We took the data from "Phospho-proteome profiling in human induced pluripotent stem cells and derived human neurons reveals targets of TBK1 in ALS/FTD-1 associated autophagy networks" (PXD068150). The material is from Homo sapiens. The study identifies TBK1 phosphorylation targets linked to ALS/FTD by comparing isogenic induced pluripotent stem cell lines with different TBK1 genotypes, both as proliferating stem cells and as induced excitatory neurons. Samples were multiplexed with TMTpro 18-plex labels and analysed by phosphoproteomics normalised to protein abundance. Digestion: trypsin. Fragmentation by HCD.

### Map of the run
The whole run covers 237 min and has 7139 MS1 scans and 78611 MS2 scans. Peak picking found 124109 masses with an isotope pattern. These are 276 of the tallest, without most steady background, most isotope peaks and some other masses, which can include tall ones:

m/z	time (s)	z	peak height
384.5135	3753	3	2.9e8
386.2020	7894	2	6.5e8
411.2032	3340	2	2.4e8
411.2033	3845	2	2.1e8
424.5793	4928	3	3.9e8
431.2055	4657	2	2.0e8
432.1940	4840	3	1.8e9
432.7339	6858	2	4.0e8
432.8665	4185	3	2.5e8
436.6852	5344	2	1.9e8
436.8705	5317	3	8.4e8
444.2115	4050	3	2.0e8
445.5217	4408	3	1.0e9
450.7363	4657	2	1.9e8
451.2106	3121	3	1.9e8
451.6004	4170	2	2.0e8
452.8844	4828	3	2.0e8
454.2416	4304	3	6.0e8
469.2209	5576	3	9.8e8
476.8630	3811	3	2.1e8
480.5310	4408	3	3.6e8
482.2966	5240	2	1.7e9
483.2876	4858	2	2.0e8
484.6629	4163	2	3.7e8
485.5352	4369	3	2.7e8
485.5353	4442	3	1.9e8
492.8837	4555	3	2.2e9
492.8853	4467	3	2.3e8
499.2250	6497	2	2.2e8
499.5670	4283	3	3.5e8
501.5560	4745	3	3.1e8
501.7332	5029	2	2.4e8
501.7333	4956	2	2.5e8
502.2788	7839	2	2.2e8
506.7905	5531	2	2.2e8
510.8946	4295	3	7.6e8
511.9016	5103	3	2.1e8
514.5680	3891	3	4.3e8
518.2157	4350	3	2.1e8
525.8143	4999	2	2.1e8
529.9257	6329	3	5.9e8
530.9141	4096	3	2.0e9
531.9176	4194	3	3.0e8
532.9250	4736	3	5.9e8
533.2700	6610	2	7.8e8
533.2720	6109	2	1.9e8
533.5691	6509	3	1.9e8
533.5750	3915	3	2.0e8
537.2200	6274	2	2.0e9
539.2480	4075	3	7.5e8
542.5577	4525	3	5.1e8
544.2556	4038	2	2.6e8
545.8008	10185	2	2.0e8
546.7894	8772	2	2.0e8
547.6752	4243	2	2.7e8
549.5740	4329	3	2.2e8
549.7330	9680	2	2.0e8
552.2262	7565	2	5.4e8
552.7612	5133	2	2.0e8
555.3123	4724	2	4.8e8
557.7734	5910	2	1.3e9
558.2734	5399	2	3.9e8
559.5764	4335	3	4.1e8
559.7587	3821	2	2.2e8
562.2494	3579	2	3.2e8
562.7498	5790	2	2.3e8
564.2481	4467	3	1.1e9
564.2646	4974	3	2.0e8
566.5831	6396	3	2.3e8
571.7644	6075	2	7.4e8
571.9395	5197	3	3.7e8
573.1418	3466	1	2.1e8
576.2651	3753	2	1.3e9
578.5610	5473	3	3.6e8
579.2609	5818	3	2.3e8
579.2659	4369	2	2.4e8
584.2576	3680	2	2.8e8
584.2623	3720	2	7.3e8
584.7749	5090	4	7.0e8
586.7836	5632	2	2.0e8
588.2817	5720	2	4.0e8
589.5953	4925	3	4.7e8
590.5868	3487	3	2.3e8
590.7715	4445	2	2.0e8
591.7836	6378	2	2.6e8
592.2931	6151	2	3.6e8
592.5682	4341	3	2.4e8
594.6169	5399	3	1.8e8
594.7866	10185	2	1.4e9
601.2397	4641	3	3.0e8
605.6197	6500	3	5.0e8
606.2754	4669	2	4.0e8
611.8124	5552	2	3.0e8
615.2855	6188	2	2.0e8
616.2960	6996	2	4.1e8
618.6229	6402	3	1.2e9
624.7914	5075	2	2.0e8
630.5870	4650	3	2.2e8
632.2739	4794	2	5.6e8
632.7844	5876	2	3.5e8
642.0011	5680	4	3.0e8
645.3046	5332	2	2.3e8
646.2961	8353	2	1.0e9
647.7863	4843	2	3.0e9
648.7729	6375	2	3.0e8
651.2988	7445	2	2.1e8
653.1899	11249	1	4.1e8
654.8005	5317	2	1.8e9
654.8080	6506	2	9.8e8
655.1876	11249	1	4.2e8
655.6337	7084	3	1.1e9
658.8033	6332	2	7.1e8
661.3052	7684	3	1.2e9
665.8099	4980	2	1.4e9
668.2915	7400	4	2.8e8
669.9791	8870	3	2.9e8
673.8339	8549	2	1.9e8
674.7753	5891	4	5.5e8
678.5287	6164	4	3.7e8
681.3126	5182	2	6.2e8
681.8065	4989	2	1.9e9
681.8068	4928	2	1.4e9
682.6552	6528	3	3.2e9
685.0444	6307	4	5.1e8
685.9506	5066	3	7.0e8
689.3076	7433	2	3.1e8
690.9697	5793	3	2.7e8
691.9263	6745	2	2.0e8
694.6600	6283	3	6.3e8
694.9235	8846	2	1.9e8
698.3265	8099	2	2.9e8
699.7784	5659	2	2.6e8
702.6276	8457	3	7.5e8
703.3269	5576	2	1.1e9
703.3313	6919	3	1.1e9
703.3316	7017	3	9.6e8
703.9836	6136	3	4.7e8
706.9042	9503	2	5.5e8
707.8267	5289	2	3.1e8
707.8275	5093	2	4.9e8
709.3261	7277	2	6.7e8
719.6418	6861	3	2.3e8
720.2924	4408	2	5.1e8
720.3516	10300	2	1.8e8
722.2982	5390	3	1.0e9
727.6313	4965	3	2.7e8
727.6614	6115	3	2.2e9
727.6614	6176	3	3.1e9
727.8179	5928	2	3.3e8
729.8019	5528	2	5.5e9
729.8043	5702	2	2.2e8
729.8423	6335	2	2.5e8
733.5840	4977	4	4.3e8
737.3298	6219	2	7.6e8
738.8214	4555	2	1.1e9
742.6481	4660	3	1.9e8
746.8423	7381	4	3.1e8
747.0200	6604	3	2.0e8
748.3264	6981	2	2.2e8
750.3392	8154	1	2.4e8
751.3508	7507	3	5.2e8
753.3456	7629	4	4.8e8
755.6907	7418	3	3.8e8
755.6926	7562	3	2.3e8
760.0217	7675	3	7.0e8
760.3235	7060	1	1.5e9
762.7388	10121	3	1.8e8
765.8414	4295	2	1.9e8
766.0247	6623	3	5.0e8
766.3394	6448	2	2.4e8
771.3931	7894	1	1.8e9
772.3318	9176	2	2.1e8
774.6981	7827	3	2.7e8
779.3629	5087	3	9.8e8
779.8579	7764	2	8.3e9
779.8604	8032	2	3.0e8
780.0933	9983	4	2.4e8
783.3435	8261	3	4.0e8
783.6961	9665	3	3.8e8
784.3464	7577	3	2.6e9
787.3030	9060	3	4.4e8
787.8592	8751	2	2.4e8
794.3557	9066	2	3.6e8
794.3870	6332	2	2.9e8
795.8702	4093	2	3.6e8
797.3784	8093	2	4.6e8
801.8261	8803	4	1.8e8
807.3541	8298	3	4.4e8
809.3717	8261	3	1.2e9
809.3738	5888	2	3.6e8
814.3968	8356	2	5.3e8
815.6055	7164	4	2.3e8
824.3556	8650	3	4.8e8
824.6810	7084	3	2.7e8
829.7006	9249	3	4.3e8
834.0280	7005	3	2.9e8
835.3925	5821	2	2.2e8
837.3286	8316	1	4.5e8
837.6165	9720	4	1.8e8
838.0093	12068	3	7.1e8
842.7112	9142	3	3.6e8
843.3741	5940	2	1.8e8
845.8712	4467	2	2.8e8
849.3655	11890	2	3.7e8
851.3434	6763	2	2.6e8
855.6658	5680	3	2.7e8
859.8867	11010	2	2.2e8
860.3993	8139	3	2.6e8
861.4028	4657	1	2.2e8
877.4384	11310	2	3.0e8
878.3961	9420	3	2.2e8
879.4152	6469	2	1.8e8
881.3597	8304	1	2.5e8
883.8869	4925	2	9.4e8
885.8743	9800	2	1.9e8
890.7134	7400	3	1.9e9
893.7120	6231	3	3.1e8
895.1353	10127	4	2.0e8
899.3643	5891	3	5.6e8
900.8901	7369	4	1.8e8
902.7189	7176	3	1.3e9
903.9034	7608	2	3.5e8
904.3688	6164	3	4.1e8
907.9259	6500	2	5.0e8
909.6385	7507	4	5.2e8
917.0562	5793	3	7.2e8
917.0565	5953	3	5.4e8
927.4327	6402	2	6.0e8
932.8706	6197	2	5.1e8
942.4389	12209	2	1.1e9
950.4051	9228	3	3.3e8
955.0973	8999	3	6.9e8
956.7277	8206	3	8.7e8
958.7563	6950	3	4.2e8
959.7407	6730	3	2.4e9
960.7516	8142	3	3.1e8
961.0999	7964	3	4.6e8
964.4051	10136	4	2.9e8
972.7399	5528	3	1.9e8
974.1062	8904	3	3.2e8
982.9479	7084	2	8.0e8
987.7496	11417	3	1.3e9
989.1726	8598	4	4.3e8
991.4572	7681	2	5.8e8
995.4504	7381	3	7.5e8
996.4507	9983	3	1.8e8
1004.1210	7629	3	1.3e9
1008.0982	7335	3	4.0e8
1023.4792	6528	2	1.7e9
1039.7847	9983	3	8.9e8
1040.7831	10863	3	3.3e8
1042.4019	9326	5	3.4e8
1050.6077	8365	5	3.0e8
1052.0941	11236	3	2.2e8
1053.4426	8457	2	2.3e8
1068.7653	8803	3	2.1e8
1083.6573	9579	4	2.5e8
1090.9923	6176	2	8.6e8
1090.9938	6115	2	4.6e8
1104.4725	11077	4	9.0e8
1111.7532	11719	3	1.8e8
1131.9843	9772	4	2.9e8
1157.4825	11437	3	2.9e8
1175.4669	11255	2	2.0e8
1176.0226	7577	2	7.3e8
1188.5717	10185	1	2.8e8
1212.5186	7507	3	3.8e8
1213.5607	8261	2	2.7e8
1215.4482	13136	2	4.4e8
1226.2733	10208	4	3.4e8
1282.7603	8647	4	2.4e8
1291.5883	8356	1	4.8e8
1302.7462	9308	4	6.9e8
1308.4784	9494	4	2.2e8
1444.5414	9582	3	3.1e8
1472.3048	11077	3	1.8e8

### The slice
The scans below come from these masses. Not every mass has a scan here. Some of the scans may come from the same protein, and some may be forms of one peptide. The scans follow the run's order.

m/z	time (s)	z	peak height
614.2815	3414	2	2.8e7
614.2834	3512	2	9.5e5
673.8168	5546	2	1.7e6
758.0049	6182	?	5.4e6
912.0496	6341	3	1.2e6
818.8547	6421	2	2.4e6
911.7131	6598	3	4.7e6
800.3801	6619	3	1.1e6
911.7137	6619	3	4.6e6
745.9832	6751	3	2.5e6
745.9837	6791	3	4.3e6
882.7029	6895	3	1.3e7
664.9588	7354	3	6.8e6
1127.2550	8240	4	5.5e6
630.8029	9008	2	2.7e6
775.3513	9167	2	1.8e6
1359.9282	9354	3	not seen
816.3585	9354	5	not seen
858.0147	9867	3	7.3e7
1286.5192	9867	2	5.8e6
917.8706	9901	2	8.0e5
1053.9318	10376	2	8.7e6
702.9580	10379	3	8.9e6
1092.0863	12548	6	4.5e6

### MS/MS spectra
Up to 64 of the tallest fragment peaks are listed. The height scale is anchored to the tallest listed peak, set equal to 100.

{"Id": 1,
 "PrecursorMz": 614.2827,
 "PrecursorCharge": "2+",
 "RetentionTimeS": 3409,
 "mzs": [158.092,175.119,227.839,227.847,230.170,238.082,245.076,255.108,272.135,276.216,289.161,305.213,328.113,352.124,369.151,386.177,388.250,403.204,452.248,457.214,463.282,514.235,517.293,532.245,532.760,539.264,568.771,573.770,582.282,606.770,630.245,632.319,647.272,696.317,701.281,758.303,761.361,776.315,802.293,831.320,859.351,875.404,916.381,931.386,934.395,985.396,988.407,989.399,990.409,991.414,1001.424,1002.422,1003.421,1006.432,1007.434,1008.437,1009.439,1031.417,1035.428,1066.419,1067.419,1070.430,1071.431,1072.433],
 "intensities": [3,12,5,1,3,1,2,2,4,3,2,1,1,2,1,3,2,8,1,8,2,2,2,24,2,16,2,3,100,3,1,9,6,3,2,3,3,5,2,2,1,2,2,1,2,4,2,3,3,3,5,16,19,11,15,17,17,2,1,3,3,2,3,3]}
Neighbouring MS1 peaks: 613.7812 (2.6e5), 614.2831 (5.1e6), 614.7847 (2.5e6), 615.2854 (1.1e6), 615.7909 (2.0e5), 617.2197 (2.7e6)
Top candidate: [TMTpro]-M[Oxidation]EDENNR
Confidence in the match: confident, 99%
Next best: none found
Marked peaks:
- 158.092: y1-17
- 175.119: y1
- 272.135: y2-17
- 289.161: y2
- 305.213: intact tag
- 386.177: y3-17
- 403.204: y3
- 452.248: b1
- 514.235: y4-18
- 517.293: b2-64
- 532.245: y4
- 582.282: p-64^2
- 630.245: y5-17
- 632.319: b3-64
- 647.272: y5
- 696.317: b3
- 758.303: y6-18
- 761.361: b4-64
- 776.315: y6
- 875.404: b5-64
- 1035.428: b6-18

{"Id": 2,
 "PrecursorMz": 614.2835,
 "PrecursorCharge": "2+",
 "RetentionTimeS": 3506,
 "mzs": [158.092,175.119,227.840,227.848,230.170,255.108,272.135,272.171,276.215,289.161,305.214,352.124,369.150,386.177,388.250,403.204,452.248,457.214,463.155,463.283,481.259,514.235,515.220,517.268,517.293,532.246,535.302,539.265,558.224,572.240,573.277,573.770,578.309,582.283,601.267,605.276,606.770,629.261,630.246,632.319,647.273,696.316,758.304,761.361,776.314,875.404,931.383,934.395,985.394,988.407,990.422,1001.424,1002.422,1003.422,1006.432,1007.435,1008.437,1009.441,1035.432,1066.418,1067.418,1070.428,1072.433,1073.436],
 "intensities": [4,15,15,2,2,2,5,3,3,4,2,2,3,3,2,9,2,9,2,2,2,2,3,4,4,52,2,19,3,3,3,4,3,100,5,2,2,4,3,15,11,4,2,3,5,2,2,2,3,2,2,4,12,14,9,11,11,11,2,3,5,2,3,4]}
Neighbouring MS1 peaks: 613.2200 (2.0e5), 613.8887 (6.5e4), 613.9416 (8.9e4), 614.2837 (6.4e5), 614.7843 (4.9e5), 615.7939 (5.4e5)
Same precursor as scan 1, but 2 min later. Recurring here: scan 1's b1, b3, y1, y2, y3, y4, y5 and y6.
Top candidate: [TMTpro]-M[Oxidation]EDENNR
Confidence in the match: confident, 99%
Next best: none found
Marked peaks:
- 158.092: y1-17
- 175.119: y1
- 272.135: y2-17
- 289.161: y2
- 305.214: intact tag
- 386.177: y3-17
- 403.204: y3
- 452.248: b1
- 514.235: y4-18
- 515.220: y4-17
- 517.293: b2-64
- 532.246: y4
- 582.283: p-64^2
- 605.276: p-18^2
- 629.261: y5-18
- 630.246: y5-17
- 632.319: b3-64
- 647.273: y5
- 696.316: b3
- 758.304: y6-18
- 761.361: b4-64
- 776.314: y6
- 875.404: b5-64
- 1035.432: b6-18

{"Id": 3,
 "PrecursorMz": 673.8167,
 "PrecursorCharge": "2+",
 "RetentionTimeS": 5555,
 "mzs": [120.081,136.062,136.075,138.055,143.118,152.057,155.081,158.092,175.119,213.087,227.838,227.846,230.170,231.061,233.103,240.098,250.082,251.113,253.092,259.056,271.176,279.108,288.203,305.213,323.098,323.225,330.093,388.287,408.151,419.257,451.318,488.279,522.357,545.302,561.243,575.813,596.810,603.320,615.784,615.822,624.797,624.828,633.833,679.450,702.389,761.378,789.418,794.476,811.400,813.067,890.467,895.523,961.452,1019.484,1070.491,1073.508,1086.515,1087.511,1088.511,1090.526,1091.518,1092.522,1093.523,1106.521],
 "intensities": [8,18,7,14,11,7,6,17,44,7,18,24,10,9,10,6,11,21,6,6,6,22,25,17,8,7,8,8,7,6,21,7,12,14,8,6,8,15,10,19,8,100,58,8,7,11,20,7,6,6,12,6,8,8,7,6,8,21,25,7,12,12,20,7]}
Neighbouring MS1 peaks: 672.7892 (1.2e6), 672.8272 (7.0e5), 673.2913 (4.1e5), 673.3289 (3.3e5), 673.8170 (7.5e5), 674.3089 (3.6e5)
Top candidate: [TMTpro]-NS[Phospho]SEQELR
Confidence in the match: likely, 80%
Next best: something unlisted - unlikely, 20%
Marked peaks:
- 158.092: y1-17
- 175.119: y1
- 271.176: y2-17
- 288.203: y2
- 305.213: intact tag
- 419.257: b1
- 488.279: b2-98
- 545.302: y4
- 624.828: p-98^2
- 761.378: y6
- 961.452: b6-98

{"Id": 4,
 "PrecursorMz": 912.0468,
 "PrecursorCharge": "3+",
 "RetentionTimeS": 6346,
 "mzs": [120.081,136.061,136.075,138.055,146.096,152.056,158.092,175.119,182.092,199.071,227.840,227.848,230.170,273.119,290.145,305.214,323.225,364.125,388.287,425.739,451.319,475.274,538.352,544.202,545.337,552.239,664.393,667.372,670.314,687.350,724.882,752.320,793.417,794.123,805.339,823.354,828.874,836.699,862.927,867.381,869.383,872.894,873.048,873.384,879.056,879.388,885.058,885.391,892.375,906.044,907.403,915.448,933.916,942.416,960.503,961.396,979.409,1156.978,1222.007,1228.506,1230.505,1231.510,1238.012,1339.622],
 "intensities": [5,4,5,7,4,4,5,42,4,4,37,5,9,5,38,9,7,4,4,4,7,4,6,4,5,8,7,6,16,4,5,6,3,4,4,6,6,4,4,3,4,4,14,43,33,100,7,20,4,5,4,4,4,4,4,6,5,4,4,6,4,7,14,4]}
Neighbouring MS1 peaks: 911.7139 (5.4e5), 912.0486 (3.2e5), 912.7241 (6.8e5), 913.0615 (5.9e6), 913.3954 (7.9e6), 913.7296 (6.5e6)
Top candidate: [TMTpro]-SRENSVC[Carbamidomethyl]SDTSESS[Phospho]AAEFDDR with an M+1 precursor
Confidence in the match: likely, 80%
Next best: [TMTpro]-SRENSVC[Carbamidomethyl]SDTSES[Phospho]SAAEFDDR with an M+1 precursor - unlikely, 10%
Marked peaks, assuming the first:
- 120.081: imm. F
- 158.092: y1-17
- 175.119: y1
- 273.119: y2-17
- 290.145: y2
- 305.214: intact tag
- 552.239: y4
- 670.314: b9^2
- 752.320: y6
- 805.339: y7-18
- 823.354: y7
- 828.874: b12^2
- 879.056: p-98^3
- 879.388: p-98^3 13C
- 892.375: y8-98
- 906.044: p-17^3
- 942.416: b15-98^2
- 960.503: b6-17
- 979.409: y9-98
- 1339.622: b9

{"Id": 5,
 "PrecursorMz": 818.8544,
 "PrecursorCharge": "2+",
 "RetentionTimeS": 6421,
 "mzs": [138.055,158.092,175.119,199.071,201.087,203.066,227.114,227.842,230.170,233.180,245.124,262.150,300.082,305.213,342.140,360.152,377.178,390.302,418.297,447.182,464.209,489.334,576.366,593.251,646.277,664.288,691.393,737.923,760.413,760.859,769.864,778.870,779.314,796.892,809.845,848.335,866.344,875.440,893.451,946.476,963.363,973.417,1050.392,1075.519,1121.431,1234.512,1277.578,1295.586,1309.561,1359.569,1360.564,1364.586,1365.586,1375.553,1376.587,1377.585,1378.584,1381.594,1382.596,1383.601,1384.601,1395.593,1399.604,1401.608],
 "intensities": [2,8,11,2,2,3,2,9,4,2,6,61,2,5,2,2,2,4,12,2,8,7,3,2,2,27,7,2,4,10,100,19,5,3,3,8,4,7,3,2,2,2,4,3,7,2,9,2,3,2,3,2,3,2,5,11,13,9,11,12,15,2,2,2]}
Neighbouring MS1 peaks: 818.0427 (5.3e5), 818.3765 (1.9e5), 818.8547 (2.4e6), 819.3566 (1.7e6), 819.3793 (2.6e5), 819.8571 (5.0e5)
Top candidate: [TMTpro]-LASDS[Phospho]DAESDSR
Confidence in the match: confident, 99%
Next best: none found
Marked peaks:
- 158.092: y1-17
- 175.119: y1
- 201.087: internal AE
- 203.066: internal SD
- 245.124: y2-17
- 262.150: y2
- 305.213: intact tag
- 360.152: y3-17
- 377.178: y3
- 390.302: a1
- 418.297: b1
- 447.182: y4-17
- 464.209: y4
- 489.334: b2
- 576.366: b3
- 593.251: y5
- 646.277: y6-18
- 664.288: y6
- 691.393: b4
- 760.413: b5-98
- 769.864: p-98^2
- 779.314: y7
- 809.845: p-18^2
- 848.335: y8-98
- 875.440: b6-98
- 946.476: b7-98
- 963.363: y9-98
- 973.417: b6
- 1050.392: y10-98
- 1075.519: b8-98
- 1121.431: y11-98
- 1277.578: b10-98
- 1375.553: b10

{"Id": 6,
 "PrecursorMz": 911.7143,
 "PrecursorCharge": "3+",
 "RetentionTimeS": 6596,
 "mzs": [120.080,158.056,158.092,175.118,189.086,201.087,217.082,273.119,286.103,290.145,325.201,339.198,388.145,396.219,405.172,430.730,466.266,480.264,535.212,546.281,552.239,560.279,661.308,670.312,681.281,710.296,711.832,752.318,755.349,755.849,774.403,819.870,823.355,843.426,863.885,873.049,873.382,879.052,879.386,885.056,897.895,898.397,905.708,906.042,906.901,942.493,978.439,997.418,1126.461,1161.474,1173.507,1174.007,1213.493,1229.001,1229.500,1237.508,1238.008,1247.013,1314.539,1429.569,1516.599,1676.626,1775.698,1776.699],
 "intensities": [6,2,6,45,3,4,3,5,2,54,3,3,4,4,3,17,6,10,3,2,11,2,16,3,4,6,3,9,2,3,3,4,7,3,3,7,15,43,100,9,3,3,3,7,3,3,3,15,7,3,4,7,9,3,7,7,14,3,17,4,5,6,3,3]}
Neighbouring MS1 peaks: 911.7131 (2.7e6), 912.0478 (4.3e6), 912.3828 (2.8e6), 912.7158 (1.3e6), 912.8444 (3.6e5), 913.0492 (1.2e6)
Top candidate: [TMTpro]-SRENS[Phospho]VC[Carbamidomethyl]SDTSESSAAEFDDR
Confidence in the match: confident, 99%
Next best: none found
Marked peaks:
- 120.080: imm. F
- 158.092: y1-17
- 175.118: y1
- 189.086: internal TS
- 201.087: internal AE
- 217.082: internal DT
- 273.119: y2-17
- 290.145: y2
- 339.198: b3^2
- 388.145: y3-17
- 396.219: b4^2
- 405.172: y3
- 430.730: b5-98^2
- 480.264: b6-98^2
- 535.212: y4-17
- 552.239: y4
- 560.279: b7-98^2
- 661.308: b9-98^2
- 681.281: y5
- 710.296: b9^2
- 711.832: b10-98^2
- 752.318: y6
- 755.349: b11-98^2
- 755.849: b11-98^2 13C
- 774.403: b4-17
- 819.870: b12-98^2
- 823.355: y7
- 879.052: p-98^3
- 879.386: p-98^3 13C
- 905.708: p-18^3
- 906.042: p-17^3
- 906.901: b14-98^2
- 997.418: y9
- 1126.461: y10
- 1173.507: b19-98^2
- 1174.007: b19-98^2 13C
- 1213.493: y11
- 1314.539: y12
- 1429.569: y13
- 1516.599: y14
- 1676.626: y15
- 1775.698: y16
- 1776.699: y16 13C

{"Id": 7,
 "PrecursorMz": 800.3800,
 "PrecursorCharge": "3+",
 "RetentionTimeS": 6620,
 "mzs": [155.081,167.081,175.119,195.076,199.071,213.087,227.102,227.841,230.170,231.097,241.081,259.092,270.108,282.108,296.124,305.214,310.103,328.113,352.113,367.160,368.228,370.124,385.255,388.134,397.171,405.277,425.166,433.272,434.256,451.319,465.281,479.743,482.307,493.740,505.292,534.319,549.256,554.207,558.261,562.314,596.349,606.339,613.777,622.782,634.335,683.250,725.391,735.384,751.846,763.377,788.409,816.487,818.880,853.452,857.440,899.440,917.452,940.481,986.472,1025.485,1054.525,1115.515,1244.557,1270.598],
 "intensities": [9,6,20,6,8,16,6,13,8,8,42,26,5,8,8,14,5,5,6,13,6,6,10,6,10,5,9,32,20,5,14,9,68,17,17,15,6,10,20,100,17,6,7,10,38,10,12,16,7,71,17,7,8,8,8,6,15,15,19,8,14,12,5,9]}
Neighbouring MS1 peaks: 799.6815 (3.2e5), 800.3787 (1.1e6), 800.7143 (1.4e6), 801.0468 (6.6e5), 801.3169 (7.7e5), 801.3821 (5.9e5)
Top candidate: [TMTpro]-EAEEPGPDSENSQENPPLR
Confidence in the match: confident, 99%
Next best: none found
Marked peaks:
- 175.119: y1
- 270.108: internal GPD
- 305.214: intact tag
- 367.160: internal PGPD
- 368.228: y3-17
- 385.255: y3
- 434.256: b1
- 465.281: y4-17
- 482.307: y4
- 505.292: b2
- 596.349: y5
- 606.339: a3
- 634.335: b3
- 725.391: y6
- 735.384: a4
- 763.377: b4
- 818.880: y15^2
- 853.452: y7
- 899.440: b6-18
- 917.452: b6
- 940.481: y8
- 1054.525: y9
- 1270.598: y11

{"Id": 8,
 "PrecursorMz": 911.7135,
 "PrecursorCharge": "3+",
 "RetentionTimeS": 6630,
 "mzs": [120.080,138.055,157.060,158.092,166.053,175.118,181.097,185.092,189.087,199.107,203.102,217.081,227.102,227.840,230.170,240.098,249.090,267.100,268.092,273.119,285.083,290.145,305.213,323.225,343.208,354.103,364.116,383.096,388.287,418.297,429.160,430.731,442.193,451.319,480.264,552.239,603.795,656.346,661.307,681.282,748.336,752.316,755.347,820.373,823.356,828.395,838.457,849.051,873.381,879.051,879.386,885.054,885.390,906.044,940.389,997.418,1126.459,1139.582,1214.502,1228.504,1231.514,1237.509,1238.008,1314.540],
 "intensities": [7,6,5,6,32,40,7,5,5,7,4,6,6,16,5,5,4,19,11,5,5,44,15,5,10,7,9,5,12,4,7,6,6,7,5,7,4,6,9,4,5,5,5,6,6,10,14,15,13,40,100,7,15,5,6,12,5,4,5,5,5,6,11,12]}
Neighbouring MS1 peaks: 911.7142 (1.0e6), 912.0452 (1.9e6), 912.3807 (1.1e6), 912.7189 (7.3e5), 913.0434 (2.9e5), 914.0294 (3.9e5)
Same precursor as scan 6. The peaks in common include scan 6's y2, y4, y5, y6, y7, y9, y10 and y12.
Top candidate: [TMTpro]-SRENS[Phospho]VC[Carbamidomethyl]SDTSESSAAEFDDR
Confidence in the match: likely, 80%
Next best: [TMTpro]-S[Phospho]RENSVC[Carbamidomethyl]SDTSESSAAEFDDR - unlikely, 20%
Marked peaks, assuming the first:
- 120.080: imm. F
- 158.092: y1-17
- 175.118: y1
- 273.119: y2-17
- 290.145: y2
- 305.213: intact tag
- 430.731: b5-98^2
- 480.264: b6-98^2
- 552.239: y4
- 603.795: b8-98^2
- 661.307: b9-98^2
- 681.282: y5
- 752.316: y6
- 755.347: b11-98^2
- 823.356: y7
- 879.051: p-98^3
- 879.386: p-98^3 13C
- 997.418: y9
- 1126.459: y10
- 1314.540: y12

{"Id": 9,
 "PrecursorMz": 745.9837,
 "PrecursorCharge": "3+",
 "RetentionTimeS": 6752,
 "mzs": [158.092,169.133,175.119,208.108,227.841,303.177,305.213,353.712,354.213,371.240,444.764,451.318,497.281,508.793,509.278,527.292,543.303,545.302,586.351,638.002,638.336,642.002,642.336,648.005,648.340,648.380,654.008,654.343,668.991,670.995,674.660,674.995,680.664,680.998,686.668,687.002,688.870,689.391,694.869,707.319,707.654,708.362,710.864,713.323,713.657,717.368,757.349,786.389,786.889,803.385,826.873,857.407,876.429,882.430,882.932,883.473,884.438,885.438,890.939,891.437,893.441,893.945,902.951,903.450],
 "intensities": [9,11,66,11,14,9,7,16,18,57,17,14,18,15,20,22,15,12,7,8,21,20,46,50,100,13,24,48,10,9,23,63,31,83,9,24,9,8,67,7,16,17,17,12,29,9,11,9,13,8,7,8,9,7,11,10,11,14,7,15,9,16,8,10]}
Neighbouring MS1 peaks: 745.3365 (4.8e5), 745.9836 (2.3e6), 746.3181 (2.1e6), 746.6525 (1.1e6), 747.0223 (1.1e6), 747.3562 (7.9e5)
Top candidate: [TMTpro]-SSARLS[Phospho]QS[Phospho]SQDSS[Phospho]PVR
Confidence in the match: possible, 60%
Next best: [TMTpro]-SSARLS[Phospho]QS[Phospho]SQDS[Phospho]SPVR - unlikely, 10%; [TMTpro]-SSARLS[Phospho]QSS[Phospho]QDSS[Phospho]PVR - unlikely, 10%; something unlisted - unlikely, 20%
Marked peaks, assuming the first:
- 158.092: y1-17
- 175.119: y1
- 305.213: intact tag
- 353.712: b4^2
- 354.213: y3-17
- 371.240: y3
- 444.764: b6-98^2
- 508.793: b7-98^2
- 527.292: y5-98
- 689.391: b4-17
- 713.323: p-98^3
- 713.657: p-98^3 13C
- 757.349: b11-98^2
- 857.407: y8-98

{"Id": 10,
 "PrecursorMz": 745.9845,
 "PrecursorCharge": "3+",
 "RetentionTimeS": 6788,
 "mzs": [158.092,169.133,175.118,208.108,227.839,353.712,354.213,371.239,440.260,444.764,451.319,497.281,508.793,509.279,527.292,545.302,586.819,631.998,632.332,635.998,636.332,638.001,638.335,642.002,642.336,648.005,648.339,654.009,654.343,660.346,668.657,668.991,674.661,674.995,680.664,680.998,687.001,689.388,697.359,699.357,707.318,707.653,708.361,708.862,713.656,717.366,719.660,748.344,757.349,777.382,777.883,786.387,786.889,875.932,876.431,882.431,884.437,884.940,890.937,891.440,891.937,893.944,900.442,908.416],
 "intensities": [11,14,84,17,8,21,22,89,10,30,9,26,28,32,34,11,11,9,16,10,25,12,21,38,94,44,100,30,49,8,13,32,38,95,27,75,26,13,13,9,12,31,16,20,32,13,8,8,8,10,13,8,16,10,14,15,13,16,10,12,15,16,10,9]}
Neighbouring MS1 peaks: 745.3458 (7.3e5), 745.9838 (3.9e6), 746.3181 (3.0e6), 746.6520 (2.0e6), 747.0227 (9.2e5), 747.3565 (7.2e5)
Top candidate: [TMTpro]-SSARLS[Phospho]QSS[Phospho]QDSS[Phospho]PVR
Confidence in the match: possible, 45%
Next best: [TMTpro]-SSARLS[Phospho]QS[Phospho]SQDSS[Phospho]PVR - unlikely, 25%; something unlisted - unlikely, 30%
Marked peaks, assuming the first:
- 158.092: y1-17
- 175.118: y1
- 353.712: b4^2
- 354.213: y3-17
- 371.239: y3
- 440.260: y4-98
- 444.764: b6-98^2
- 508.793: b7-98^2
- 527.292: y5-98
- 689.388: b4-17
- 757.349: b11-98^2

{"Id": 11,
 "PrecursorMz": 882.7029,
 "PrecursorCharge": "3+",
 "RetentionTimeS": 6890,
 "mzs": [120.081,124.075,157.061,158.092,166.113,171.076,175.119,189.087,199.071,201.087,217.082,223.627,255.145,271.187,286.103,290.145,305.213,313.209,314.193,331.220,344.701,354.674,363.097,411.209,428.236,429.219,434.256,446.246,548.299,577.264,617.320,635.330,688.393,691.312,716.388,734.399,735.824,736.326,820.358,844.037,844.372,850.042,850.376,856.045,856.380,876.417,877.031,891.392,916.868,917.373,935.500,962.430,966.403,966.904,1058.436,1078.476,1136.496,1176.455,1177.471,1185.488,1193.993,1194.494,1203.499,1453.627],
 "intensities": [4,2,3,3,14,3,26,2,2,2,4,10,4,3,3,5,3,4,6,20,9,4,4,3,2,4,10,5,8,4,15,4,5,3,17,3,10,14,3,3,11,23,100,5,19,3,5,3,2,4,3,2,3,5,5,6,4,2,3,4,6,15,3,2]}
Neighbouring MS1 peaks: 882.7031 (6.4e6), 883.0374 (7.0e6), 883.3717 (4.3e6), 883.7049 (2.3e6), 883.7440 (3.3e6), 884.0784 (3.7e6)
Top candidate: [TMTpro]-ENSVC[Carbamidomethyl]S[Phospho]DTSESSAAEFDDRR
Confidence in the match: possible, 55%
Next best: [TMTpro]-ENS[Phospho]VC[Carbamidomethyl]SDTSESSAAEFDDRR - possible, 45%
Marked peaks, assuming the first:
- 120.081: imm. F
- 158.092: y1-17
- 166.113: y2^2
- 171.076: internal TS-18
- 175.119: y1
- 189.087: internal TS
- 199.071: internal DT-18
- 201.087: internal AE
- 217.082: internal DT
- 223.627: y3^2
- 305.213: intact tag
- 313.209: y2-18
- 314.193: y2-17
- 331.220: y2
- 354.674: y5^2
- 428.236: y3-18
- 429.219: y3-17
- 434.256: b1
- 446.246: y3
- 548.299: b2
- 577.264: y10^2
- 617.320: b3-18
- 635.330: b3
- 691.312: y5-17
- 716.388: b4-18
- 734.399: b4
- 735.824: y13^2
- 736.326: y13^2 13C
- 820.358: y6-17
- 850.042: p-98^3
- 876.417: b5-18
- 877.031: p-17^3
- 891.392: y7-17
- 962.430: y8-17
- 1078.476: b7-98
- 1136.496: y10-17
- 1176.455: b7
- 1453.627: y13-17

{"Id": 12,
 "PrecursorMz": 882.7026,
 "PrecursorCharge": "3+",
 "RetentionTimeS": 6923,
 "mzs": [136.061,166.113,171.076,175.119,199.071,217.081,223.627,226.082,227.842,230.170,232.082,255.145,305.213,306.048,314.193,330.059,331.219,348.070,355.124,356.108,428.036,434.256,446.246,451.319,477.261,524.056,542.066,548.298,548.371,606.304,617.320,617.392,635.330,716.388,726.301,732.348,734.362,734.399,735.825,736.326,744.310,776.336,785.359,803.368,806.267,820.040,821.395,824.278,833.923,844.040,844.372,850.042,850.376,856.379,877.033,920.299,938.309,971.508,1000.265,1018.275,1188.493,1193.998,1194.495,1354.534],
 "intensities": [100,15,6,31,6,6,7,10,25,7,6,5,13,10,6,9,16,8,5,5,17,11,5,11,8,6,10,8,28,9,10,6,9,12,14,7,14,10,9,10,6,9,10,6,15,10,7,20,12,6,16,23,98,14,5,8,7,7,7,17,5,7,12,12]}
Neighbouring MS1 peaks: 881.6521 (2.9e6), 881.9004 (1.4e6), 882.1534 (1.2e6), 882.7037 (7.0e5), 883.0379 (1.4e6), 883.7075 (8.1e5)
Top candidate: [TMTpro]-ENSVC[Carbamidomethyl]S[Phospho]DTSESSAAEFDDRR
Confidence in the match: probable, 85%
Next best: something unlisted - unlikely, 15%
Marked peaks:
- 166.113: y2^2
- 175.119: y1
- 223.627: y3^2
- 305.213: intact tag
- 314.193: y2-17
- 331.219: y2
- 434.256: b1
- 446.246: y3
- 548.298: b2
- 617.320: b3-18
- 635.330: b3
- 716.388: b4-18
- 734.399: b4
- 735.825: y13^2
- 736.326: y13^2 13C
- 850.042: p-98^3
- 877.033: p-17^3

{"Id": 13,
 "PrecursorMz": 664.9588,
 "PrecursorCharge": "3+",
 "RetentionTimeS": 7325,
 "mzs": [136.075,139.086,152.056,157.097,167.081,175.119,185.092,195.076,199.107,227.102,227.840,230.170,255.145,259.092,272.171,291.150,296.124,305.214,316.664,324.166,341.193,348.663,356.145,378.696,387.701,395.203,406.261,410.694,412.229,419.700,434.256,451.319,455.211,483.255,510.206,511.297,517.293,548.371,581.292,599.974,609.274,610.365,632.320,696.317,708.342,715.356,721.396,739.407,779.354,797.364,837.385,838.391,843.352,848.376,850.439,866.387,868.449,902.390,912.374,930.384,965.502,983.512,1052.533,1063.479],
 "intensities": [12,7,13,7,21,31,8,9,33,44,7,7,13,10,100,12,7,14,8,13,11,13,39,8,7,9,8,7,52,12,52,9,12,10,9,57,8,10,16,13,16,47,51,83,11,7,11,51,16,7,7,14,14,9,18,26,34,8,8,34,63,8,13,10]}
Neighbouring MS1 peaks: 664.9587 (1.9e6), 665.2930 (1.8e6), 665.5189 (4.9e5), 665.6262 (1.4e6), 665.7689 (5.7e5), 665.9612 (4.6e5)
Top candidate: [TMTpro]-EM[Oxidation]DM[Oxidation]SPEEVVAS[Phospho]PR
Confidence in the match: confident, 99%
Next best: none found
Marked peaks:
- 157.097: internal SP-28
- 167.081: internal SP-18
- 175.119: y1
- 185.092: internal SP
- 199.107: internal PE-28
- 227.102: internal PE
- 255.145: y2-17
- 259.092: internal EE
- 272.171: y2
- 305.214: intact tag
- 341.193: y3-98
- 356.145: internal PEE
- 406.261: a1
- 412.229: y4-98
- 434.256: b1
- 455.211: internal PEEV
- 483.255: y9-98^2
- 510.206: y4
- 511.297: y5-98
- 517.293: b2-64
- 581.292: b2
- 609.274: y5
- 610.365: y6-98
- 632.320: b3-64
- 696.317: b3
- 708.342: y6
- 739.407: y7-98
- 779.354: b4-64
- 837.385: y7
- 843.352: b4
- 866.387: b5-64
- 868.449: y8-98
- 902.390: a5
- 912.374: b5-18
- 930.384: b5
- 965.502: y9-98
- 1052.533: y10-98
- 1063.479: y9

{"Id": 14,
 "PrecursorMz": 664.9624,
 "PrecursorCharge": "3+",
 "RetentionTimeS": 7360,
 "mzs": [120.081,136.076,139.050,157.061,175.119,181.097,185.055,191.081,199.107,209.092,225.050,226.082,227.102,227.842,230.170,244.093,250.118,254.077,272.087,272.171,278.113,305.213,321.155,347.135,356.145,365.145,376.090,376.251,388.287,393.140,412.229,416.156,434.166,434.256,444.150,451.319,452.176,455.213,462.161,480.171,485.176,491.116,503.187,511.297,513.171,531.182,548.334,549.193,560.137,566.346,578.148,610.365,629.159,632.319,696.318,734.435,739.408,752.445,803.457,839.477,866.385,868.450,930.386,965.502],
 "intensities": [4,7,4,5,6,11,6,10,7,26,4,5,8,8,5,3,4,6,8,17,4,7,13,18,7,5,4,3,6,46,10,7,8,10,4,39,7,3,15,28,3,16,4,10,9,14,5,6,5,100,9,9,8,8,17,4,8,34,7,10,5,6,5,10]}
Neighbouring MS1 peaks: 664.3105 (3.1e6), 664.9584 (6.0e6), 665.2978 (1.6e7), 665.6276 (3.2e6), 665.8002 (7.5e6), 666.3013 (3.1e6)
Same precursor as scan 13. Shared peaks include that scan's b1, b3, b5, y1 and y2.
Top candidate: [TMTpro]-EM[Oxidation]DM[Oxidation]SPEEVVAS[Phospho]PR
Confidence in the match: probable, 90%
Next best: none found
Marked peaks:
- 175.119: y1
- 272.171: y2
- 305.213: intact tag
- 412.229: y4-98
- 434.256: b1
- 511.297: y5-98
- 610.365: y6-98
- 632.319: b3-64
- 696.318: b3
- 739.408: y7-98
- 866.385: b5-64
- 868.450: y8-98
- 930.386: b5
- 965.502: y9-98

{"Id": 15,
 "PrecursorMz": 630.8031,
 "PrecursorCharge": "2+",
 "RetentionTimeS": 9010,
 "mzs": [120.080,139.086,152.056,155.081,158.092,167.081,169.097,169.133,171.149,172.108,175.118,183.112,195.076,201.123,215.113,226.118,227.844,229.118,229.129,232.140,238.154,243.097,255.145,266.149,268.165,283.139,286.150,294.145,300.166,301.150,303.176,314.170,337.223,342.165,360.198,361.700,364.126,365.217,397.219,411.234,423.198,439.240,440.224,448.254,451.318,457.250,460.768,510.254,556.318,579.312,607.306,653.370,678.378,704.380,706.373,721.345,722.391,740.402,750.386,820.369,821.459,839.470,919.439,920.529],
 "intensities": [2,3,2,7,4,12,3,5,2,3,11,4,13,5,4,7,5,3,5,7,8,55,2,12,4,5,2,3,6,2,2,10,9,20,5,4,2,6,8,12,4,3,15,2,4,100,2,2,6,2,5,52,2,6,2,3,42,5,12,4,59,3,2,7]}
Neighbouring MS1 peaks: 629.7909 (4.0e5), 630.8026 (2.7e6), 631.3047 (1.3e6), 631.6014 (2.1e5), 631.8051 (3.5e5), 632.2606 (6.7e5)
Top candidate: [Acetyl]-AEVVS[Phospho]PVPGAGR
Confidence in the match: confident, 99%
Next best: none found
Marked peaks:
- 155.081: internal PG
- 158.092: y1-17
- 175.118: y1
- 201.123: internal EV-28
- 215.113: y2-17
- 226.118: internal PGA
- 229.118: internal EV
- 232.140: y2
- 243.097: b2
- 283.139: internal PGAG
- 286.150: y3-17
- 303.176: y3
- 314.170: a3
- 342.165: b3
- 360.198: y4
- 361.700: y8-98^2
- 364.126: internal VS[Phospho]P
- 411.234: y9-98^2
- 440.224: y5-17
- 457.250: y5
- 460.768: y10-98^2
- 510.254: b5-98
- 556.318: y6
- 607.306: b6-98
- 653.370: y7
- 706.373: b7-98
- 722.391: y8-98
- 820.369: y8
- 821.459: y9-98
- 919.439: y9
- 920.529: y10-98

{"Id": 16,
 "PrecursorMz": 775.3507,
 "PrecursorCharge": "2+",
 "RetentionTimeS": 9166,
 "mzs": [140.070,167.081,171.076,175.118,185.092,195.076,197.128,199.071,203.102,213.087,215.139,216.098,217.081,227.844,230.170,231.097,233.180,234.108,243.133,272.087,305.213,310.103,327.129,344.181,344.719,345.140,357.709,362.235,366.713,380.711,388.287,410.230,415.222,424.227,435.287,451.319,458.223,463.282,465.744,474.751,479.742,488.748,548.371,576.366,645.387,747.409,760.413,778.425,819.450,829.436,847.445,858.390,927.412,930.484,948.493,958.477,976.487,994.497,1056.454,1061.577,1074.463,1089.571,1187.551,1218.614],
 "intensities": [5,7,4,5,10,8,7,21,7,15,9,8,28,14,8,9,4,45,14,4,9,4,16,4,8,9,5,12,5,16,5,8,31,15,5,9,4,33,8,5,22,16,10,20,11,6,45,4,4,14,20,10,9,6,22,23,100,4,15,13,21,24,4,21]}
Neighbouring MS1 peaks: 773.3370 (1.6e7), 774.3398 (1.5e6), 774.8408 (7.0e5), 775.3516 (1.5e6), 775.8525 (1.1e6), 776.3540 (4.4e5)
Top candidate: [TMTpro]-GTLS[Phospho]DSEIETN
Confidence in the match: confident, 99%
Next best: none found
Marked peaks:
- 197.128: internal TL-18
- 203.102: internal ET-28
- 213.087: internal ET-18
- 215.139: internal TL
- 216.098: y2-18
- 217.081: y2-17
- 231.097: internal ET
- 234.108: y2
- 243.133: internal EI
- 305.213: intact tag
- 344.181: internal IET
- 345.140: y3-18
- 362.235: b1
- 435.287: a2
- 458.223: y4-18
- 463.282: b2
- 548.371: a3
- 576.366: b3
- 645.387: b4-98
- 760.413: b5-98
- 847.445: b6-98
- 858.390: b5
- 927.412: b6-18
- 976.487: b7-98
- 1056.454: b7-18
- 1074.463: b7
- 1089.571: b8-98
- 1187.551: b8
- 1218.614: b9-98

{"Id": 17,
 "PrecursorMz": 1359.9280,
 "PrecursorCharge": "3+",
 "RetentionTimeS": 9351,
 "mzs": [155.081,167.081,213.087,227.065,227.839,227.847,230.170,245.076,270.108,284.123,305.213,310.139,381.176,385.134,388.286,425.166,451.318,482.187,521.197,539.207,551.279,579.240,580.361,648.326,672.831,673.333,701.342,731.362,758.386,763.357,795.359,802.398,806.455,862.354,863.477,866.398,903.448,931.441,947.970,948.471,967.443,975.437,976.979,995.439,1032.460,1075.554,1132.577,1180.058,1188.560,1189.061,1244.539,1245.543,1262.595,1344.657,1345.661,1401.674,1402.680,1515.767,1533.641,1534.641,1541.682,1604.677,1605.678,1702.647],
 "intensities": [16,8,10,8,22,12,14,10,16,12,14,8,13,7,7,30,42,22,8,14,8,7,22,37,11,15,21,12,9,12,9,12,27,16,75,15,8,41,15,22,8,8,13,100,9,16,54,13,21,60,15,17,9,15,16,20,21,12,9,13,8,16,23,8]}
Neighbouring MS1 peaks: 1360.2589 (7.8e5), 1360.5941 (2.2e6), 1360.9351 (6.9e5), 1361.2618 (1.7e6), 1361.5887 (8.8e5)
Top candidate: [TMTpro]-GGGGDM[Oxidation]AEPS[Phospho]EAGDAPPDDGPPGELGPDGPDGPEEK[TMTpro]
Confidence in the match: probable, 90%
Next best: none found
Marked peaks:
- 155.081: internal GP
- 213.087: internal PD
- 270.108: internal DGP
- 284.123: internal DAP
- 305.213: intact tag
- 310.139: internal PPD
- 381.176: internal DAPP
- 385.134: internal PDDG
- 425.166: internal PPDD
- 451.318: y1
- 482.187: internal PPDDG
- 539.207: internal PDGPDG
- 551.279: internal PPGELG
- 579.240: internal PPDDGP
- 580.361: y2
- 648.326: b5
- 672.831: y10^2
- 673.333: y10^2 13C
- 701.342: y11^2
- 731.362: b6-64
- 795.359: b6
- 802.398: b7-64
- 806.455: y4
- 863.477: y5
- 866.398: b7
- 931.441: b8-64
- 947.970: y16^2
- 948.471: y16^2 13C
- 967.443: a8
- 995.439: b8
- 1075.554: y7
- 1132.577: y8
- 1188.560: y21^2
- 1344.657: y10
- 1345.661: y10 13C
- 1401.674: y11
- 1402.680: y11 13C
- 1533.641: b14-98
- 1534.641: b14-98 13C
- 1604.677: b15-98
- 1605.678: b15-98 13C
- 1702.647: b15

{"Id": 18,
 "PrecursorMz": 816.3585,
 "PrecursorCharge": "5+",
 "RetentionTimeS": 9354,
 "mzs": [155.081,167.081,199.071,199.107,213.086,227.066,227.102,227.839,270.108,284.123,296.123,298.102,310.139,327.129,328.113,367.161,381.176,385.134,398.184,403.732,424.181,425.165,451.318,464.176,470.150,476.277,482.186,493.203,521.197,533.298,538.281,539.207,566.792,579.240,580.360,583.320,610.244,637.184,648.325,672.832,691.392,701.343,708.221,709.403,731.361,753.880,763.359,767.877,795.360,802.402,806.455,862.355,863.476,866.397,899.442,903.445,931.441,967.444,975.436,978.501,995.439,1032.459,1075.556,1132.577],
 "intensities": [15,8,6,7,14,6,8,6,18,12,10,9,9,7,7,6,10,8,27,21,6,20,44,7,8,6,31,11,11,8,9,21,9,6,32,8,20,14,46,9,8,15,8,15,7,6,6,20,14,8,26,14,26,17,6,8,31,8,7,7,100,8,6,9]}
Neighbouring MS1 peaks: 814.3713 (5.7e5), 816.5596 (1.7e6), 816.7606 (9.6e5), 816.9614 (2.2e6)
The same neutral mass as scan 17, in a different charge state and at about the same time. Shared peaks include scan 17's y1, y2, y4, y5, y7, y8, y10^2 and y11^2.
Top candidate: [TMTpro]-GGGGDM[Oxidation]AEPS[Phospho]EAGDAPPDDGPPGELGPDGPDGPEEK[TMTpro]
Confidence in the match: probable, 90%
Next best: none found
Marked peaks:
- 155.081: internal GP
- 199.107: internal EP-28
- 213.086: internal PD
- 227.102: internal EP
- 270.108: internal DGP
- 284.123: internal DAP
- 310.139: internal PPD
- 327.129: internal GPDG
- 328.113: internal PDD
- 367.161: internal DGPP
- 381.176: internal DAPP
- 385.134: internal PDDG
- 403.732: y4^2
- 425.165: internal PPDD
- 451.318: y1
- 476.277: b3
- 482.186: internal PPDDG
- 533.298: b4
- 538.281: y7^2
- 539.207: internal PDGPDG
- 566.792: y8^2
- 579.240: internal PPDDGP
- 580.360: y2
- 637.184: internal PS[Phospho]EAGD
- 648.325: b5
- 672.832: y10^2
- 691.392: y3-18
- 701.343: y11^2
- 709.403: y3
- 731.361: b6-64
- 795.360: b6
- 802.402: b7-64
- 806.455: y4
- 863.476: y5
- 866.397: b7
- 899.442: y15^2
- 931.441: b8-64
- 967.444: a8
- 978.501: y6
- 995.439: b8
- 1075.556: y7
- 1132.577: y8

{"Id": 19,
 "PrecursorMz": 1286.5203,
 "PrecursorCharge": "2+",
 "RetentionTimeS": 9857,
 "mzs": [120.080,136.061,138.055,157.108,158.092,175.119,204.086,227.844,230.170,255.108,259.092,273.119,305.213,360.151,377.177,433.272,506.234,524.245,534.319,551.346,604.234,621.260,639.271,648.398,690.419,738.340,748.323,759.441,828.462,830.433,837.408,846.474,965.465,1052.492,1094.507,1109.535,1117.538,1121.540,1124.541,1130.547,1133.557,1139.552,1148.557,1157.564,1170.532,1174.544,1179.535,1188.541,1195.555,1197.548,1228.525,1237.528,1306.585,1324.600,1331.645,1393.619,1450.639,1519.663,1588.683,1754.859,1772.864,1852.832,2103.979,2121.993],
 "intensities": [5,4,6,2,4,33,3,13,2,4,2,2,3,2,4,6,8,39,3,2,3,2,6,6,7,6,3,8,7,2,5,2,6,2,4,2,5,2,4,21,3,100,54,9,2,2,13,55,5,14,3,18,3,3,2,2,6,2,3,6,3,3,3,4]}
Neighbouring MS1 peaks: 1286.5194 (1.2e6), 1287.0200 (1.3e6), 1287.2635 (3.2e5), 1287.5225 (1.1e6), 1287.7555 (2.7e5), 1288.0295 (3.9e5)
Top candidate: [TMTpro]-QTRS[Phospho]S[Phospho]GS[Phospho]ETEQVVDFSDR
Confidence in the match: confident, 98%
Next best: none found
Marked peaks:
- 120.080: imm. F
- 157.108: y1-18
- 158.092: y1-17
- 175.119: y1
- 273.119: y2-17
- 305.213: intact tag
- 360.151: y3-17
- 377.177: y3
- 433.272: b1
- 506.234: y4-18
- 524.245: y4
- 534.319: b2
- 621.260: y5-18
- 639.271: y5
- 690.419: b3
- 738.340: y6
- 759.441: b4-98
- 837.408: y7
- 965.465: y8
- 1094.507: y9
- 1195.555: y10
- 1237.528: p-98^2
- 1306.585: y11-18
- 1324.600: y11
- 1393.619: y12-98
- 1450.639: y13-98

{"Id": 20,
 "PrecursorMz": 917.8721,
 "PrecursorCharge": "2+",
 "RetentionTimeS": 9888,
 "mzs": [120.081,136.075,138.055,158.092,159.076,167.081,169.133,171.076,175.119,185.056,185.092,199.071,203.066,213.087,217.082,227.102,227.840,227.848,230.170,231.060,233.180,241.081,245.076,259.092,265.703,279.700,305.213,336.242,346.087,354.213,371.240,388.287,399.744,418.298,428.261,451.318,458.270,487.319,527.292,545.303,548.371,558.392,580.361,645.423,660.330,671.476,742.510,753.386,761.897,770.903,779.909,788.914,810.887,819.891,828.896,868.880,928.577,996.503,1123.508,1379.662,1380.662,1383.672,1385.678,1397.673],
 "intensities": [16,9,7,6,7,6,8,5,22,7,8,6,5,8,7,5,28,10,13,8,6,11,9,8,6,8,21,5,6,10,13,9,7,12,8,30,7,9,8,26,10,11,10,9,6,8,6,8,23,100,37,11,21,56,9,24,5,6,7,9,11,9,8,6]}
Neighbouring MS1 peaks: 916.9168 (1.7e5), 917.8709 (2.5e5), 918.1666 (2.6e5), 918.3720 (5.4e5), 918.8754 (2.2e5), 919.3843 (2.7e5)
Top candidate: [TMTpro]-LS[Phospho]QS[Phospho]S[Phospho]QDSSPVR
Confidence in the match: probable, 95%
Next best: none found
Marked peaks:
- 158.092: y1-17
- 175.119: y1
- 305.213: intact tag
- 354.213: y3-17
- 371.240: y3
- 418.298: b1
- 458.270: y4
- 487.319: b2-98
- 527.292: y5-18
- 545.303: y5
- 660.330: y6
- 868.880: p-98^2

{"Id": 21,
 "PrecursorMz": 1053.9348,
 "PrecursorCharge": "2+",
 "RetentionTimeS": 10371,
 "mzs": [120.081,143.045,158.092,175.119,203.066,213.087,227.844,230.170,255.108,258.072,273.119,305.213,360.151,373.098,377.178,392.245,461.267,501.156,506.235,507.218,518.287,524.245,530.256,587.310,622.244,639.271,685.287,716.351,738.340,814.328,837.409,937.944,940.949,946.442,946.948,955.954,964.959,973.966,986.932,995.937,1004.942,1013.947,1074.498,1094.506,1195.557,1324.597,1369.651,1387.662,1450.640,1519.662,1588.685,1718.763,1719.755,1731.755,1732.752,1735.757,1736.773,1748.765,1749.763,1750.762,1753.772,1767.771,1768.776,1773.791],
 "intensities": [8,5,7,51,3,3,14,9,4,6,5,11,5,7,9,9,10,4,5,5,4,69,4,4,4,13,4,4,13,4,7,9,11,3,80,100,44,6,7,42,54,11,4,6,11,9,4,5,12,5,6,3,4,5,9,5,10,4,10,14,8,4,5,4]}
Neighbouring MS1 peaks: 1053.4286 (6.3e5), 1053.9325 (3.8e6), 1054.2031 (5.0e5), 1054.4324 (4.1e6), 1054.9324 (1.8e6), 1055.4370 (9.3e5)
Against scan 19, this peptide measures about 465.17 Da lighter. The peaks in common include that scan's y3, y4, y5, y6, y7, y9, y10 and y11.
Top candidate: [TMTpro]-SS[Phospho]GS[Phospho]ETEQVVDFSDR
Confidence in the match: confident, 98%
Next best: none found
Marked peaks:
- 120.081: imm. F
- 158.092: y1-17
- 175.119: y1
- 273.119: y2-17
- 305.213: intact tag
- 360.151: y3-17
- 377.178: y3
- 392.245: b1
- 461.267: b2-98
- 506.235: y4-18
- 507.218: y4-17
- 518.287: b3-98
- 524.245: y4
- 622.244: y5-17
- 639.271: y5
- 685.287: b4-98
- 738.340: y6
- 814.328: b5-98
- 837.409: y7
- 1004.942: p-98^2
- 1094.506: y9
- 1195.557: y10
- 1324.597: y11
- 1450.640: y13-98

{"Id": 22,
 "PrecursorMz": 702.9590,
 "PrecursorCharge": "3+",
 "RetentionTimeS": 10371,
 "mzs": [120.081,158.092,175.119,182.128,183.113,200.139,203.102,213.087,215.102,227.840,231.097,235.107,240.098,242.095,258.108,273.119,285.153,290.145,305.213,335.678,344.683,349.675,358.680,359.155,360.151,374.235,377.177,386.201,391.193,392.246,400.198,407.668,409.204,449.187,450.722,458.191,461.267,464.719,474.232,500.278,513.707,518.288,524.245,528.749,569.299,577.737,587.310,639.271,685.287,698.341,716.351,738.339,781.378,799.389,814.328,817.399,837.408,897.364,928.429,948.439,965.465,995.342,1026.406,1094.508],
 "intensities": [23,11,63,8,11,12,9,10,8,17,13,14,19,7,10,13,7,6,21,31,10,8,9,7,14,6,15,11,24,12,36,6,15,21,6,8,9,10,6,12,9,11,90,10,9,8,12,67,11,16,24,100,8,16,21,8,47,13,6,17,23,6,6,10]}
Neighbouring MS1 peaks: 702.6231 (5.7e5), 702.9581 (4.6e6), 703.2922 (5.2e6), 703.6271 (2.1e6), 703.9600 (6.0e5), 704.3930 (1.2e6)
The same neutral mass as scan 21, at another charge and at about the same time. The peaks in common include that scan's b1, y1, y3, y4, y5, y6, y7 and y9.
Top candidate: [TMTpro]-SS[Phospho]GS[Phospho]ETEQVVDFSDR
Confidence in the match: probable, 95%
Next best: none found
Marked peaks:
- 120.081: imm. F
- 158.092: y1-17
- 175.119: y1
- 203.102: internal ET-28
- 213.087: internal ET-18
- 215.102: internal VD
- 231.097: internal ET
- 235.107: internal FS
- 240.098: internal EQ-18
- 258.108: internal EQ
- 273.119: y2-17
- 290.145: y2
- 305.213: intact tag
- 359.155: internal TEQ
- 360.151: y3-17
- 377.177: y3
- 392.246: b1
- 461.267: b2-98
- 474.232: y8-18^2
- 518.288: b3-98
- 524.245: y4
- 639.271: y5
- 685.287: b4-98
- 738.339: y6
- 814.328: b5-98
- 837.408: y7
- 948.439: y8-17
- 965.465: y8
- 995.342: b6-18
- 1094.508: y9

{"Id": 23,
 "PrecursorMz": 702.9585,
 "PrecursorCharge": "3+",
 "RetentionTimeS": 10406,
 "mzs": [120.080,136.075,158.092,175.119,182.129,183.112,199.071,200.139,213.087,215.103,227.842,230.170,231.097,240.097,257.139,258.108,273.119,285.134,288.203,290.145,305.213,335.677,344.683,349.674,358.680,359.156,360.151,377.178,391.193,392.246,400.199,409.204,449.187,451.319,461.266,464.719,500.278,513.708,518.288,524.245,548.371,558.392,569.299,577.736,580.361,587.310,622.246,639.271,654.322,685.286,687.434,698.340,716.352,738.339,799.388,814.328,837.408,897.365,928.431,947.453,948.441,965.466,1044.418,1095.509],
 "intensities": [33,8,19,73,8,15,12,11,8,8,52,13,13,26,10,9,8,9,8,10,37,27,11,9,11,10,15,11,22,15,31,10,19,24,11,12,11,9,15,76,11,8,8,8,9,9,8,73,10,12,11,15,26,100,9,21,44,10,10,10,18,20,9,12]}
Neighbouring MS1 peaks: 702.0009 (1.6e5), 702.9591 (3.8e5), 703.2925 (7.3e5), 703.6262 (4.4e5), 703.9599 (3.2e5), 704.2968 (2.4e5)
Same neutral mass as scan 21, at another charge. Recurring here: that scan's b1, y1, y3, y4, y5, y6 and y7.
Top candidate: [TMTpro]-SS[Phospho]GS[Phospho]ETEQVVDFSDR
Confidence in the match: probable, 95%
Next best: none found
Marked peaks:
- 120.080: imm. F
- 158.092: y1-17
- 175.119: y1
- 213.087: internal ET-18
- 215.103: internal VD
- 231.097: internal ET
- 240.097: internal EQ-18
- 258.108: internal EQ
- 273.119: y2-17
- 290.145: y2
- 305.213: intact tag
- 359.156: internal TEQ
- 360.151: y3-17
- 377.178: y3
- 392.246: b1
- 461.266: b2-98
- 518.288: b3-98
- 524.245: y4
- 622.246: y5-17
- 639.271: y5
- 685.286: b4-98
- 738.339: y6
- 814.328: b5-98
- 837.408: y7
- 947.453: y8-18
- 948.441: y8-17
- 965.466: y8
- 1044.418: b7-98

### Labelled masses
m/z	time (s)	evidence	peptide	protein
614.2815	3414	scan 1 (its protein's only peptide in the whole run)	[TMTpro]-M[Oxidation]EDENNR	HEXIM1 (rests on one peptide)
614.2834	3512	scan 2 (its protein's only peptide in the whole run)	[TMTpro]-M[Oxidation]EDENNR	HEXIM1 (rests on one peptide)
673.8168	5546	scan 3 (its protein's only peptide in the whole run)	[TMTpro]-NS[Phospho]SEQELR (uncertain)	SH3GLB1, if the peptide is right (rests on one peptide)
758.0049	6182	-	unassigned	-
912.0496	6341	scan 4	[TMTpro]-SRENSVC[Carbamidomethyl]SDTSESS[Phospho]AAEFDDR with an M+1 precursor (site uncertain)	URI1
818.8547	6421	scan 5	[TMTpro]-LASDS[Phospho]DAESDSR	MADD
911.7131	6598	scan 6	[TMTpro]-SRENS[Phospho]VC[Carbamidomethyl]SDTSESSAAEFDDR	URI1
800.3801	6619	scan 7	[TMTpro]-EAEEPGPDSENSQENPPLR	MADD
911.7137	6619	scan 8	[TMTpro]-SRENS[Phospho]VC[Carbamidomethyl]SDTSESSAAEFDDR (site uncertain)	URI1
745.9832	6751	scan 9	[TMTpro]-SSARLS[Phospho]QS[Phospho]SQDSS[Phospho]PVR (uncertain)	KAT7, if the peptide is right
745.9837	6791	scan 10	[TMTpro]-SSARLS[Phospho]QSS[Phospho]QDSS[Phospho]PVR (only a guess)	KAT7, if the peptide is right
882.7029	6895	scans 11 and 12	[TMTpro]-ENSVC[Carbamidomethyl]S[Phospho]DTSESSAAEFDDRR	URI1
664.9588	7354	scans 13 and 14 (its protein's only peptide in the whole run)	[TMTpro]-EM[Oxidation]DM[Oxidation]SPEEVVAS[Phospho]PR	TRIM32 (rests on one peptide)
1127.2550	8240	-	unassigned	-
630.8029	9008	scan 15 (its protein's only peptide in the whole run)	[Acetyl]-AEVVS[Phospho]PVPGAGR	KAT5 (rests on one peptide)
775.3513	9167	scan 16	[TMTpro]-GTLS[Phospho]DSEIETN	MADD
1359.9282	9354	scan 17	[TMTpro]-GGGGDM[Oxidation]AEPS[Phospho]EAGDAPPDDGPPGELGPDGPDGPEEK[TMTpro]	SNRNP70
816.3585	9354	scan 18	[TMTpro]-GGGGDM[Oxidation]AEPS[Phospho]EAGDAPPDDGPPGELGPDGPDGPEEK[TMTpro]	SNRNP70
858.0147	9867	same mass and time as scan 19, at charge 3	[TMTpro]-QTRS[Phospho]S[Phospho]GS[Phospho]ETEQVVDFSDR	KAT7
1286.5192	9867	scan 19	[TMTpro]-QTRS[Phospho]S[Phospho]GS[Phospho]ETEQVVDFSDR	KAT7
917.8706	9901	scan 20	[TMTpro]-LS[Phospho]QS[Phospho]S[Phospho]QDSSPVR	KAT7
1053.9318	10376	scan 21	[TMTpro]-SS[Phospho]GS[Phospho]ETEQVVDFSDR	KAT7
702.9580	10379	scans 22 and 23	[TMTpro]-SS[Phospho]GS[Phospho]ETEQVVDFSDR	KAT7
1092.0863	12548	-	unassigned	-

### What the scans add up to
- Scans 4, 6, 8, 11 and 12: 2 peptides of Unconventional prefoldin RPB5 interactor 1 (URI1, O94763). These scans cover residues 414-435 of its 535 residues.
- Scans 5, 7 and 16: 3 peptides of MAP kinase-activating death domain protein (MADD, Q8WXG6). These scans cover residues 681-699, 816-827 and 1236-1246 of its 1647 residues.
- Scans 19, 20, 21, 22 and 23: 3 peptides of Histone acetyltransferase KAT7 (KAT7, O95251). These scans cover residues 49-60 and 96-113 of its 611 residues. Scans 9 and 10 may belong here too.